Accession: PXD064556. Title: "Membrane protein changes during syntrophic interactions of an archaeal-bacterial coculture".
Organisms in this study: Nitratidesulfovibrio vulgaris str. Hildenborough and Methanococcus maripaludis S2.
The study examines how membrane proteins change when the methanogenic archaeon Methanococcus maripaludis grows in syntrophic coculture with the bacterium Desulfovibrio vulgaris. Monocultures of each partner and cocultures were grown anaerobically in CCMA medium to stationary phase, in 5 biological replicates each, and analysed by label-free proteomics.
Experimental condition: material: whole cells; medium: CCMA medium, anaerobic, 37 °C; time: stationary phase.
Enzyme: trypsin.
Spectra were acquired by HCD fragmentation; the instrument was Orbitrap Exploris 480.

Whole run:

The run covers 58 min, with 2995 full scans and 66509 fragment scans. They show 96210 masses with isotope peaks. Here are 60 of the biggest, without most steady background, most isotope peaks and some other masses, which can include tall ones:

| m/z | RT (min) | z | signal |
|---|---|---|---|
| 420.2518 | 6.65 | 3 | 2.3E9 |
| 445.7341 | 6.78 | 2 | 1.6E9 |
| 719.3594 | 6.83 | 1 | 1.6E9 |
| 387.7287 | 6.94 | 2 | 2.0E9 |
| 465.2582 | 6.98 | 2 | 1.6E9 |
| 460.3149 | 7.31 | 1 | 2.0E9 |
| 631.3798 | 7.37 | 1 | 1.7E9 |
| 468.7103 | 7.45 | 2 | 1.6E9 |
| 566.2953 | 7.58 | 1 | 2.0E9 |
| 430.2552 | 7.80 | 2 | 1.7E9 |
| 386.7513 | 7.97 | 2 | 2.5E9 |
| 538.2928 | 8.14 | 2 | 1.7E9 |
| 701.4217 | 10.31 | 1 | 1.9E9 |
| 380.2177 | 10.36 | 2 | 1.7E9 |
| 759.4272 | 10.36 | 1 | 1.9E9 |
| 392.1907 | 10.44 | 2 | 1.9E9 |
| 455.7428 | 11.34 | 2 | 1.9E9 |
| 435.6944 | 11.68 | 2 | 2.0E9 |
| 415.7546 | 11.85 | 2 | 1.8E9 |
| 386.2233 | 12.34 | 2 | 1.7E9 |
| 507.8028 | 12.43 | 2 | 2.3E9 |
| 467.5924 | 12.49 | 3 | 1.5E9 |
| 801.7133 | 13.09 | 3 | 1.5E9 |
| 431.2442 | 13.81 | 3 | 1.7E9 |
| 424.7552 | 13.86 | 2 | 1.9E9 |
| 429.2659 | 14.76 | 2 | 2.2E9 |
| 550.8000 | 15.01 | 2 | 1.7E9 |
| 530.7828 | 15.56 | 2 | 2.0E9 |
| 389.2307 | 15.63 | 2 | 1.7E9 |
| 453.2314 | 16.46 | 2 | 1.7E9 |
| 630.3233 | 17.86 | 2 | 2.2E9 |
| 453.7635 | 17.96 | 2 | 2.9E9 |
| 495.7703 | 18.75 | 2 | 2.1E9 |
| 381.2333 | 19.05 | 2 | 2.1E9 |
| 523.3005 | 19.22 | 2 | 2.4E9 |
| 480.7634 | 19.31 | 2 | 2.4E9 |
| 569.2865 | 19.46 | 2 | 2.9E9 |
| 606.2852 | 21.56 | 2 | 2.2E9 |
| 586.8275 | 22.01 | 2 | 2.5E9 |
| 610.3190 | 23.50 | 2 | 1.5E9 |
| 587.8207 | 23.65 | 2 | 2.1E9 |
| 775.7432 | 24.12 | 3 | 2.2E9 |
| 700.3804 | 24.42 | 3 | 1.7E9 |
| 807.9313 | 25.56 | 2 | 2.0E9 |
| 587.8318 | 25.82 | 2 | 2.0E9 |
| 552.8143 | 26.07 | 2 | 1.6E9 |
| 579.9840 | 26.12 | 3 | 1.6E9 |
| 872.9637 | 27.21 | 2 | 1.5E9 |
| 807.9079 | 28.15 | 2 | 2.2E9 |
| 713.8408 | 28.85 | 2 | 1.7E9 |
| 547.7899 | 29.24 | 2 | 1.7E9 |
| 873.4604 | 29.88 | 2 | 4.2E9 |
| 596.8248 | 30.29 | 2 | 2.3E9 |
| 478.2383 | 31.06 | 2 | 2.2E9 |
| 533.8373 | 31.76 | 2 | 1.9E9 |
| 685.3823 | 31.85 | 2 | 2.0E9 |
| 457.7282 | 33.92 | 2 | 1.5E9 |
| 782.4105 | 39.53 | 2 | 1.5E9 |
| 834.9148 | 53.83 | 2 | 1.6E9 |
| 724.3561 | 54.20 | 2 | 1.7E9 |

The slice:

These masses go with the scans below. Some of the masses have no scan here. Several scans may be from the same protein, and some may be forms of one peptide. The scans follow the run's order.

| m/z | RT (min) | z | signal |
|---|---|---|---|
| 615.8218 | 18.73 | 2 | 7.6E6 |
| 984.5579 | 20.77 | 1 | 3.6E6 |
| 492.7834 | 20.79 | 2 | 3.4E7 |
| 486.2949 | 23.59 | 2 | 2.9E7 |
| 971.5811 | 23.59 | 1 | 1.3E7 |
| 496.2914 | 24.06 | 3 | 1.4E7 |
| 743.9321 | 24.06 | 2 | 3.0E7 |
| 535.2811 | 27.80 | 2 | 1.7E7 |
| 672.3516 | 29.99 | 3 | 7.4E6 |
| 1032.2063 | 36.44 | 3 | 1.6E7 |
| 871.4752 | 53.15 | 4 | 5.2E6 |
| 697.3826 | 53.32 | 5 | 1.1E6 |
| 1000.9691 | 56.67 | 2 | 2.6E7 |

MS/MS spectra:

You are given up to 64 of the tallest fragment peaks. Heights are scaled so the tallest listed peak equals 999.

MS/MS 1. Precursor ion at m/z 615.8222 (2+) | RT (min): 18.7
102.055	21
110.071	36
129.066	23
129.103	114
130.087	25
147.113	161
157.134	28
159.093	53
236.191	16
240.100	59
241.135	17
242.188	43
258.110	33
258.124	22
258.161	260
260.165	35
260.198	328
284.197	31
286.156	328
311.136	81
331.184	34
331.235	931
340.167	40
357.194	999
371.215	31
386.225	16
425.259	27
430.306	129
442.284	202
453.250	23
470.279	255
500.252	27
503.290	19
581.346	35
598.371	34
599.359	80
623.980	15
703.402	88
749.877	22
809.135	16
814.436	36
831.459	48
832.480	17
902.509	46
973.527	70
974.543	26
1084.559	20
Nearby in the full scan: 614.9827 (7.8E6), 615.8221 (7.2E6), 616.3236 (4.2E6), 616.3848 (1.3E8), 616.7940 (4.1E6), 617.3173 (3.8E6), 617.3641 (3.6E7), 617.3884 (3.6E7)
Best hit: EQAAQSLENLK [very strong]
Peak identities: 147.11: y(1) +K; 260.20: y(2) +L; 503.29: y(4) +EN; 703.40: y(6) +SL; 831.46: y(7) +Q; 902.51: y(8) +A; 973.53: y(9) +A; 258.11: b(2) +EQ; 129.10: y(1)-H2O; 130.09: y(1)-NH3; 242.19: y(2)-H2O; 814.44: y(7)-NH3; 1084.56: y(10)-NH3; 240.10: b(2)-H2O; 311.14: b(3)-H2O; 102.06: a(1)

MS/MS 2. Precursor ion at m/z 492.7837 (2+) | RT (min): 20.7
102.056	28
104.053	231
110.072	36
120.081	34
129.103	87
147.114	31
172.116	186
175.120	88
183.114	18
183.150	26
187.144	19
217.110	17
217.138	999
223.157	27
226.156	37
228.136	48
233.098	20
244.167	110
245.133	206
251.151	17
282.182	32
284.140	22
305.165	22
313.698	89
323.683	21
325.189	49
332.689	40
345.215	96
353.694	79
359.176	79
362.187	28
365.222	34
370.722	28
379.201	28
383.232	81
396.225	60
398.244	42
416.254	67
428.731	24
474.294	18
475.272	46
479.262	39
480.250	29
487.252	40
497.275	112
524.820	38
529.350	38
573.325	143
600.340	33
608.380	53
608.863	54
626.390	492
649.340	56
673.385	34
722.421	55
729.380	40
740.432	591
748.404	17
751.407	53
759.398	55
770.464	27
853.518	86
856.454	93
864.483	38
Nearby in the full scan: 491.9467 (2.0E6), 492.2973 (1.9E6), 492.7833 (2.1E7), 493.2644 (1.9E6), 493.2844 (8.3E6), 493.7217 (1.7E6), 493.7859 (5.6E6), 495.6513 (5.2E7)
Best hit: MINPIATPK [very strong]
Peak identities: 147.11: y(1) +K; 244.17: y(2) +P; 345.22: y(3) +T; 416.25: y(4) +A; 626.39: y(6) +PI; 313.70: y(6)^2+; 740.43: y(7) +N; 370.72: y(7)^2+; 853.52: y(8) +I; 245.13: b(2) +MI; 359.18: b(3) +N; 129.10: y(1)-H2O; 226.16: y(2)-H2O; 398.24: y(4)-H2O; 608.38: y(6)-H2O; 722.42: y(7)-H2O; 217.14: a(2); 228.14: int IN; 282.18: int PIA; 325.19: int INP; 383.23: int PIAT; 396.23: int NPIA; 104.05: imm M
Probable second peptide in the scan: KATDAIEVGTGMVGK/3 at m/z 492.93, with 487.25: b(5); 600.34: b(6); 649.34: y(7); 729.38: b(7); 748.40: y(8)

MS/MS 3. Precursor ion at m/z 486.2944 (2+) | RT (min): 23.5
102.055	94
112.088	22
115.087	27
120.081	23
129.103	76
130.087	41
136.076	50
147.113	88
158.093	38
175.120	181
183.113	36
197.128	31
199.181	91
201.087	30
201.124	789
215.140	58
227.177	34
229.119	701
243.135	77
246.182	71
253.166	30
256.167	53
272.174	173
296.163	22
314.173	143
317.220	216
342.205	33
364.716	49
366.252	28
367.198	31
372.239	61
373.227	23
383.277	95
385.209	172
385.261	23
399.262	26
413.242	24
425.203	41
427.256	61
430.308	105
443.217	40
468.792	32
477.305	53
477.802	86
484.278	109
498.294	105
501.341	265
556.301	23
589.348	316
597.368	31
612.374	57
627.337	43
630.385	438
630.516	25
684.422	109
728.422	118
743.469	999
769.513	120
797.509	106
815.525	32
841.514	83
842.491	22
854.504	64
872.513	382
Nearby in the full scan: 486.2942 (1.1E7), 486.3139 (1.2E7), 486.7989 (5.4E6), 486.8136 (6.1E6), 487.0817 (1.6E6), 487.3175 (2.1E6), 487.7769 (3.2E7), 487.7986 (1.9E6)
Best hit: VEIEAIAVK [very strong]
Peak identities: 147.11: y(1) +K; 246.18: y(2) +V; 317.22: y(3) +A; 430.31: y(4) +I; 501.34: y(5) +A; 630.39: y(6) +E; 743.47: y(7) +I; 372.24: y(7)^2+; 872.51: y(8) +E; 229.12: b(2) +VE; 342.21: b(3) +I; 129.10: y(1)-H2O; 130.09: y(1)-NH3; 612.37: y(6)-H2O; 854.50: y(8)-H2O; 201.12: a(2); 201.09: int EA; 215.14: int EI-CO; 243.14: int EI; 256.17: int AIA; 296.16: int IEA-H2O; 314.17: int IEA; 385.21: int EAIA; 427.26: int IEAI; 443.22: int EIEA; 102.06: imm E
Probable second peptide in the scan: LLRPFGIR/2 at m/z 486.31, with 175.12: y(1); 227.18: b(2); 383.28: b(3); 589.35: y(5); 684.42: b(6); 797.51: b(7)

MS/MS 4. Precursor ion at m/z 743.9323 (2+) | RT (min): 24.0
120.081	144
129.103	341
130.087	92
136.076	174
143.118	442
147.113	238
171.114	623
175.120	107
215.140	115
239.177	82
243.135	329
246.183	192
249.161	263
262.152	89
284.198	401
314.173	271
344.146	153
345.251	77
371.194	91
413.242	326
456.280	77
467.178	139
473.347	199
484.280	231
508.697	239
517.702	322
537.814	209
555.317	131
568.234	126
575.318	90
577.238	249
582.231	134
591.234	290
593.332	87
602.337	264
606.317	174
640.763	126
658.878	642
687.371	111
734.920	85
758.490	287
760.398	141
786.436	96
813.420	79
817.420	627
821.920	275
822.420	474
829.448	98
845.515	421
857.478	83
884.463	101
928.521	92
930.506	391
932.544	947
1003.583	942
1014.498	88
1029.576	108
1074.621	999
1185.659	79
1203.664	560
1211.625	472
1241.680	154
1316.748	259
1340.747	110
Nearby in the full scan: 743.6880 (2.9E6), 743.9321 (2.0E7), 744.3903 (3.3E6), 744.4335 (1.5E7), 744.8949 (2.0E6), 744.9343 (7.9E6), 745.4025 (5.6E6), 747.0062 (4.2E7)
Best hit: AVLEAASSGLDKVVK [very strong]
Peak identities: 147.11: y(1) +K; 246.18: y(2) +V; 345.25: y(3) +V; 473.35: y(4) +K; 845.52: y(8); 932.54: y(9) +S; 1003.58: y(10) +A; 1074.62: y(11) +A; 537.81: y(11)^2+; 1203.66: y(12) +E; 602.34: y(12)^2+; 1316.75: y(13) +L; 658.88: y(13)^2+; 171.11: b(2) +AV; 284.20: b(3) +L; 413.24: b(4) +E; 484.28: b(5) +A; 555.32: b(6) +A; 1241.68: b(13); 1340.75: b(14) +V; 129.10: y(1)-H2O; 130.09: y(1)-NH3; 1185.66: y(12)-H2O; 593.33: y(12)-H2O^2+; 143.12: a(2); 734.92: precursor-H2O^2+; 215.14: int LE-CO; 243.14: int LE; 314.17: int LEA

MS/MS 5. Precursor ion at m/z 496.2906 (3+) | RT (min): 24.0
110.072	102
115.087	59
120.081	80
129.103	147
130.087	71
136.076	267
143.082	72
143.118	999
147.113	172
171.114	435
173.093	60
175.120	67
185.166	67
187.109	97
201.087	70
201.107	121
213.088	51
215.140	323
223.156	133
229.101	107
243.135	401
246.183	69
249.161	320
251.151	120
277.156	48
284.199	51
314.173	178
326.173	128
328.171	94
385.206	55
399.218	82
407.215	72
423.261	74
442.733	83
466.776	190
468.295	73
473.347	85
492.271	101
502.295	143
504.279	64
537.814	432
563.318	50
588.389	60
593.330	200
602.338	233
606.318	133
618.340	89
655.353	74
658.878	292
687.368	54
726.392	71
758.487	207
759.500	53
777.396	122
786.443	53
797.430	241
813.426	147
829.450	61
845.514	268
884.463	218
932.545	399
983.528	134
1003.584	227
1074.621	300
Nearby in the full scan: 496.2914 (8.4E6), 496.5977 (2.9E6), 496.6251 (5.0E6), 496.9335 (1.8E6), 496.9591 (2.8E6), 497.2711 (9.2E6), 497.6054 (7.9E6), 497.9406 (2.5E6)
The same neutral mass as scan 4, at another charge and at about the same time. The peaks in common include scan 4's y(4), y(8), y(9), y(10), y(11), y(11)^2+, y(12)^2+ and y(13)^2+.
Best hit: AVLEAASSGLDKVVK [very strong]
Peak identities: 147.11: y(1) +K; 246.18: y(2) +V; 473.35: y(4) +KV; 758.49: y(7) +GLD; 845.51: y(8) +S; 423.26: y(8)^2+; 932.55: y(9) +S; 466.78: y(9)^2+; 1003.58: y(10) +A; 502.30: y(10)^2+; 1074.62: y(11) +A; 537.81: y(11)^2+; 602.34: y(12)^2+ +E; 658.88: y(13)^2+ +L; 171.11: b(2) +AV; 284.20: b(3) +L; 129.10: y(1)-H2O; 130.09: y(1)-NH3; 593.33: y(12)-H2O^2+; 143.12: a(2); 115.09: int AA-CO; 143.08: int AA; 173.09: int EA-CO; 201.09: int EA; 215.14: int LE-CO; 243.14: int LE; 314.17: int LEA

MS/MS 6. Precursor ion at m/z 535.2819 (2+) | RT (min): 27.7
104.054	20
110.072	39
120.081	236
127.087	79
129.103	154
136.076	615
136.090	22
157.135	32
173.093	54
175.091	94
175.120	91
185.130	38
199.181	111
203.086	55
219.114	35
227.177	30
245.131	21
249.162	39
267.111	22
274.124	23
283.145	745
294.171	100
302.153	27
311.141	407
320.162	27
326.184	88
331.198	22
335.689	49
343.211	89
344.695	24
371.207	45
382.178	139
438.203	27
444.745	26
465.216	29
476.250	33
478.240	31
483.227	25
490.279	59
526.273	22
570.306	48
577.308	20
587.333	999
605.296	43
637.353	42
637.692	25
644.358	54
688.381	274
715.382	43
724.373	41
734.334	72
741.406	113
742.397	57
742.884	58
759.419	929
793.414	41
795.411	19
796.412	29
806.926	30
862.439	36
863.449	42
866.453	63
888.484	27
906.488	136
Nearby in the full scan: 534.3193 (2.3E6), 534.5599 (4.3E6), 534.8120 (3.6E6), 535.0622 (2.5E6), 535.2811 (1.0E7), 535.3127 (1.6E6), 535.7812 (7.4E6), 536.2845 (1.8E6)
Best hit: YFATPFPAR [very strong]
Peak identities: 175.12: y(1) +R; 343.21: y(3) +PA; 490.28: y(4) +F; 587.33: y(5) +P; 294.17: y(5)^2+; 688.38: y(6) +T; 344.70: y(6)^2+; 759.42: y(7) +A; 906.49: y(8) +F; 311.14: b(2) +YF; 382.18: b(3) +A; 483.23: b(4) +T; 326.18: y(3)-NH3; 570.31: y(5)-NH3; 335.69: y(6)-H2O^2+; 741.41: y(7)-H2O; 742.40: y(7)-NH3; 371.21: y(7)-H2O^2+; 888.48: y(8)-H2O; 444.75: y(8)-H2O^2+; 465.22: b(4)-H2O; 283.15: a(2); 526.27: precursor-H2O^2+; 173.09: int AT; 219.11: int FA; 245.13: int PF; 302.15: int FAT-H2O; 320.16: int FAT; 120.08: imm F; 136.08: imm Y
Probable second peptide in the scan: AMAAFVMAEK/2 at m/z 534.77, with 203.09: b(2); 274.12: b(3); 577.31: y(5); 724.37: y(6); 795.41: y(7); 866.45: y(8)

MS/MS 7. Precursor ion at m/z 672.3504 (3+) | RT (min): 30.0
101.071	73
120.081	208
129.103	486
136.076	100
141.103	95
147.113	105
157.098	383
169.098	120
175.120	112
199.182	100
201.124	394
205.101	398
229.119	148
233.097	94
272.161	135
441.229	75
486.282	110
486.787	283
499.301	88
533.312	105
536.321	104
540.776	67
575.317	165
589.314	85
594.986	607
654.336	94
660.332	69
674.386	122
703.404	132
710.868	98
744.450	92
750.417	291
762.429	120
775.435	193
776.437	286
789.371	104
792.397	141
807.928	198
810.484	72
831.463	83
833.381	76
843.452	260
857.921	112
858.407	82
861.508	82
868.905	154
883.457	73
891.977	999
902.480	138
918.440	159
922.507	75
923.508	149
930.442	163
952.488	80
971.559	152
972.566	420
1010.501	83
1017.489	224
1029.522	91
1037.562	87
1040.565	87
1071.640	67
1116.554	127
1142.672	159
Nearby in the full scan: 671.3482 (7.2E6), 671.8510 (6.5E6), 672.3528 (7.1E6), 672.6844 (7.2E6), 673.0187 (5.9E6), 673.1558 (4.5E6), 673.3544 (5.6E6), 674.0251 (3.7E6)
Compared with scan 1, this peptide measures about 784.40 Da heavier. Recurring here: scan 1's y(1), y(6) and y(7).
Best hit: TMPADIREQAAQSLENLK [strong]
Peak identities: 147.11: y(1) +K; 703.40: y(6); 831.46: y(7) +Q; 750.42: y(13)^2+; 807.93: y(14)^2+ +D; 843.45: y(15)^2+ +A; 891.98: y(16)^2+ +P; 594.99: y(16)^3+; 233.10: b(2) +TM; 129.10: y(1)-H2O; 883.46: y(16)-NH3^2+; 205.10: a(2); 101.07: imm Q
Probable second peptide in the scan: FGTNFTVSIEAR/2 at m/z 671.35, with 175.12: y(1); 575.32: y(5); 674.39: y(6); 775.44: y(7); 922.51: y(8)

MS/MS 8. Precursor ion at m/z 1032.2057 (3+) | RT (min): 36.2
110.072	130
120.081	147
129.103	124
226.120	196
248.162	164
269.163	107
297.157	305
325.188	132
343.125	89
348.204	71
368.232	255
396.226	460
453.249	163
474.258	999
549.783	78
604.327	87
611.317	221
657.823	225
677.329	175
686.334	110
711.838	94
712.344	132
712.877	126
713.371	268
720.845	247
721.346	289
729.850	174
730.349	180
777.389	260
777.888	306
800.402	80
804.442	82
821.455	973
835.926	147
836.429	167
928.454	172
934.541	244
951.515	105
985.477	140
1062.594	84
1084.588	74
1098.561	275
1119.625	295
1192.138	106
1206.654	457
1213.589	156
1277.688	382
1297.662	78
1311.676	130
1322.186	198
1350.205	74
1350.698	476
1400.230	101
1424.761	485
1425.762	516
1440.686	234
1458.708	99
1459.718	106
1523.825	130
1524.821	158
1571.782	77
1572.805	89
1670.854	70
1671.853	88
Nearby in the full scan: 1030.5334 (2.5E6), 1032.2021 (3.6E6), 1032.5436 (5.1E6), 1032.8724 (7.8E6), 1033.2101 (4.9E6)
Best hit: PAGAVGPYSQGIDTGSLVFASGQLPLHPETK [moderate] or APGAVGPYSQGIDTGSLVFASGQLPLHPETK [very weak]
Peak identities under the best match: 248.16: y(2) +TK; 474.26: y(4) +PE; 611.32: y(5) +H; 821.46: y(7) +PL; 934.54: y(8) +L; 1062.59: y(9) +Q; 1119.63: y(10) +G; 1206.65: y(11) +S; 1277.69: y(12) +A; 1424.76: y(13) +F; 712.88: y(13)^2+; 1523.83: y(14) +V; 1350.21: y(26)^2+; 226.12: b(3) +PAG; 297.16: b(4) +A; 396.23: b(5) +V; 453.25: b(6) +G; 713.37: b(8) +PY; 800.40: b(9) +S; 928.45: b(10) +Q; 985.48: b(11) +G; 1098.56: b(12) +I; 1213.59: b(13) +D; 1458.71: b(16) +TGS; 1571.78: b(17) +L; 1670.85: b(18) +V; 129.10: y(1)-H2O; 1440.69: b(16)-H2O; 1350.70: b(28)-H2O^2+; 269.16: a(4); 368.23: a(5); 325.19: int AVGP; 348.20: int PLH; 110.07: imm H; 120.08: imm F; 1425.76: y(13) isotope; 1459.72: b(16) isotope; 1524.82: y(14) isotope; 1671.85: b(18) isotope

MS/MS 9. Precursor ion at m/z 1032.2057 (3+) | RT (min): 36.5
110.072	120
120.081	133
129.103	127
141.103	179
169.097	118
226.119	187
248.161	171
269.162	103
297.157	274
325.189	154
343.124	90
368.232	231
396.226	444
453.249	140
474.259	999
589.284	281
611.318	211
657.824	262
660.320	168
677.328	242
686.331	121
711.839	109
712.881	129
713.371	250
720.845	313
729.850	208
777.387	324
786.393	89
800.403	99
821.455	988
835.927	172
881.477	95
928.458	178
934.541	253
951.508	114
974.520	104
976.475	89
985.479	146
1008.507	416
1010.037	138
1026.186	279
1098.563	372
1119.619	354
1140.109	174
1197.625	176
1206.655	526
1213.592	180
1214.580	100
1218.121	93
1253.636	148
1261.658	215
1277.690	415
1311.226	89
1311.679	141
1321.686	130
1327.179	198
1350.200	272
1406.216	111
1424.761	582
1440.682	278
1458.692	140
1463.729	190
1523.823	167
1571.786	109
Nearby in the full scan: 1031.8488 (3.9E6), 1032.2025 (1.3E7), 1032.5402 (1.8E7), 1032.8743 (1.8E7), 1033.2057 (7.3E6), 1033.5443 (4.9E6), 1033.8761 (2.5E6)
Best hit: PAGAVGPYSQGIDTGSLVFASGQLPLHPETK [moderate] or APGAVGPYSQGIDTGSLVFASGQLPLHPETK [very weak]
Peak identities under the best match: 248.16: y(2) +TK; 474.26: y(4) +PE; 611.32: y(5) +H; 821.46: y(7) +PL; 934.54: y(8) +L; 1119.62: y(10) +GQ; 1206.66: y(11) +S; 1277.69: y(12) +A; 1424.76: y(13) +F; 712.88: y(13)^2+; 1523.82: y(14) +V; 1321.69: y(25)^2+; 1350.20: y(26)^2+ +G; 169.10: b(2) +PA; 226.12: b(3) +G; 297.16: b(4) +A; 396.23: b(5) +V; 453.25: b(6) +G; 713.37: b(8) +PY; 800.40: b(9) +S; 928.46: b(10) +Q; 985.48: b(11) +G; 1098.56: b(12) +I; 1213.59: b(13) +D; 1458.69: b(16) +TGS; 1571.79: b(17) +L; 129.10: y(1)-H2O; 1440.68: b(16)-H2O; 141.10: a(2); 269.16: a(4); 368.23: a(5); 325.19: int AVGP; 110.07: imm H; 120.08: imm F

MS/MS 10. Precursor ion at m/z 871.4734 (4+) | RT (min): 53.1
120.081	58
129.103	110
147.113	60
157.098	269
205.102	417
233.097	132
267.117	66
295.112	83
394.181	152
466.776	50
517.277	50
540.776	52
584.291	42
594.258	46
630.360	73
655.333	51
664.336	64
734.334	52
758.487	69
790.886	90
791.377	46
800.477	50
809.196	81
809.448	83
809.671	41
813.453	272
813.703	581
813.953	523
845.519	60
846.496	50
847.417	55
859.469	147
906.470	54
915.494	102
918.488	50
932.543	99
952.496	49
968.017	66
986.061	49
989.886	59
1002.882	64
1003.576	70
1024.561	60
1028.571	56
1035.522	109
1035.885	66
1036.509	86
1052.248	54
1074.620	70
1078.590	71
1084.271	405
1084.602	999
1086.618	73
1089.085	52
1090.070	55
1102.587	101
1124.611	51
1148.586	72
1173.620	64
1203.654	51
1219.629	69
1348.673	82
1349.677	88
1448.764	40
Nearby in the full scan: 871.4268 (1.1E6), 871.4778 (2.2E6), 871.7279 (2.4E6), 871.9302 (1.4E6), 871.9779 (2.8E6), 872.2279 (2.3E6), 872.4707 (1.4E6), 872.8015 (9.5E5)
Compared with scan 7, this peptide measures about 1467.84 Da heavier. The peaks in common include that scan's b(2) and y(1). Shifted by that mass, divided by the ion's charge: that scan's y(16)^3+ to 1084.27 (y(31)^3+ here).
Best hit: TMPADIREQAAQSLENLKAVLEAASSGLDKVVK [strong]
Peak identities: 147.11: y(1) +K; 758.49: y(7); 845.52: y(8) +S; 932.54: y(9) +S; 466.78: y(9)^2+; 1003.58: y(10) +A; 1074.62: y(11) +A; 1203.65: y(12) +E; 986.06: y(19)^2+; 989.89: y(28)^3+; 1084.27: y(31)^3+ +PAD; 813.45: y(31)^4+; 233.10: b(2) +TM; 129.10: y(1)-H2O; 205.10: a(2); 813.70: y(31)^4+ isotope; 813.95: y(31)^4+ 2nd isotope; 1084.60: y(31)^3+ isotope
Probable second peptide in the scan: M(ox)FVEALEEIAM(ox)DIAK/2 at m/z 871.43, with 295.11: b(2); 394.18: b(3); 594.26: b(5); 664.34: y(6); 1148.59: y(10); 1219.63: y(11); 1348.67: y(12)

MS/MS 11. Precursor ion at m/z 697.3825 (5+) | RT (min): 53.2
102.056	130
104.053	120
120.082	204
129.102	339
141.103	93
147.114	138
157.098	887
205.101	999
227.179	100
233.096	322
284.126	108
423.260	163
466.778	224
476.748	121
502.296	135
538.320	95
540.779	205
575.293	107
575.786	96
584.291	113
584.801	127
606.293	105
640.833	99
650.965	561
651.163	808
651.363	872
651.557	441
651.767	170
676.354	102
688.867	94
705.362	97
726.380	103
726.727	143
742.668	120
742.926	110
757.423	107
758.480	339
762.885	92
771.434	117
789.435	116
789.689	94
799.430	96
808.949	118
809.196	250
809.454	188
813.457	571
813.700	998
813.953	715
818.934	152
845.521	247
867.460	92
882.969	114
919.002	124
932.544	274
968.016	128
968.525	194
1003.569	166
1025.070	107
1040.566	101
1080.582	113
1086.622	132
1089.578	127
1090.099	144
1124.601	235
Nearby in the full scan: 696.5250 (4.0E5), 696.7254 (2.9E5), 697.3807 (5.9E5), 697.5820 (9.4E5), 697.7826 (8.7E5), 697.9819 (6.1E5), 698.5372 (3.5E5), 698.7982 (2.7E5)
Same neutral mass as scan 10, at another charge and at about the same time. Recurring here: that scan's b(2), y(1), y(7), y(8), y(9), y(9)^2+ and y(10).
Best hit: TMPADIREQAAQSLENLKAVLEAASSGLDKVVK [weak]
Peak identities: 147.11: y(1) +K; 758.48: y(7); 845.52: y(8) +S; 423.26: y(8)^2+; 932.54: y(9) +S; 466.78: y(9)^2+; 1003.57: y(10) +A; 502.30: y(10)^2+; 650.97: y(31)^5+; 233.10: b(2) +TM; 129.10: y(1)-H2O; 205.10: a(2); 284.13: int PAD; 102.06: imm E; 104.05: imm M; 651.16: y(31)^5+ isotope; 651.36: y(31)^5+ 2nd isotope

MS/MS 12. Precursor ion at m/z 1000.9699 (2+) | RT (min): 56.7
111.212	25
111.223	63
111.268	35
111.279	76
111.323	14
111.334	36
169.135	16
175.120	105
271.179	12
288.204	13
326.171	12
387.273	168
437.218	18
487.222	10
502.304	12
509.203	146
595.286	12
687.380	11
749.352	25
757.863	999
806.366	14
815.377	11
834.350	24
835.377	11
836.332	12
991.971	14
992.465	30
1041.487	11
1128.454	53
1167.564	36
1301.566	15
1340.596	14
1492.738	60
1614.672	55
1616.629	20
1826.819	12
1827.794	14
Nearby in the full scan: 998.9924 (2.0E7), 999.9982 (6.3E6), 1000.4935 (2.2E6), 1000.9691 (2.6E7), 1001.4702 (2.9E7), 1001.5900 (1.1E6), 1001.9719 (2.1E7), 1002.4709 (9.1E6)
Best hit: no reliable match

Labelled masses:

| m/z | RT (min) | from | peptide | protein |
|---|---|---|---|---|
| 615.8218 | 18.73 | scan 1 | EQAAQSLENLK | Endoribonuclease, L-PSP family (Q729Z4) |
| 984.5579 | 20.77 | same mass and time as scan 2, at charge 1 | MINPIATPK | Endoribonuclease, L-PSP family (Q729Z4) |
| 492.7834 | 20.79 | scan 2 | MINPIATPK | Endoribonuclease, L-PSP family (Q729Z4) |
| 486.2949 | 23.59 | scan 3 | VEIEAIAVK | Endoribonuclease, L-PSP family (Q729Z4) |
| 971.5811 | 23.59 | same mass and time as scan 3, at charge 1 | VEIEAIAVK | Endoribonuclease, L-PSP family (Q729Z4) |
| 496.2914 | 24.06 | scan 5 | AVLEAASSGLDKVVK | Endoribonuclease, L-PSP family (Q729Z4) |
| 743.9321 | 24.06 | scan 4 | AVLEAASSGLDKVVK | Endoribonuclease, L-PSP family (Q729Z4) |
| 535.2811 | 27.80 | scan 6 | YFATPFPAR | Endoribonuclease, L-PSP family (Q729Z4) |
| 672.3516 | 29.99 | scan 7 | TMPADIREQAAQSLENLK | Endoribonuclease, L-PSP family (Q729Z4) |
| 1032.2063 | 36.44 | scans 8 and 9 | PAGAVGPYSQGIDTGSLVFASGQLPLHPETK (uncertain) | - |
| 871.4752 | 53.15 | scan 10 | TMPADIREQAAQSLENLKAVLEAASSGLDKVVK | Endoribonuclease, L-PSP family (Q729Z4) |
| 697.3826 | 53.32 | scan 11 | TMPADIREQAAQSLENLKAVLEAASSGLDKVVK (uncertain) | Endoribonuclease, L-PSP family (Q729Z4), if the peptide is right |
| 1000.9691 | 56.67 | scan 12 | no label | - |

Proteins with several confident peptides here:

- Scans 1, 2, 3, 4, 5, 6, 7 and 10: 7 peptides of Endoribonuclease, L-PSP family (DVU_2203, Q729Z4, Nitratidesulfovibrio vulgaris). These scans cover residues 1-9, 41-73, 94-102 and 116-124 of its 124 residues. Scan 11 may belong here too.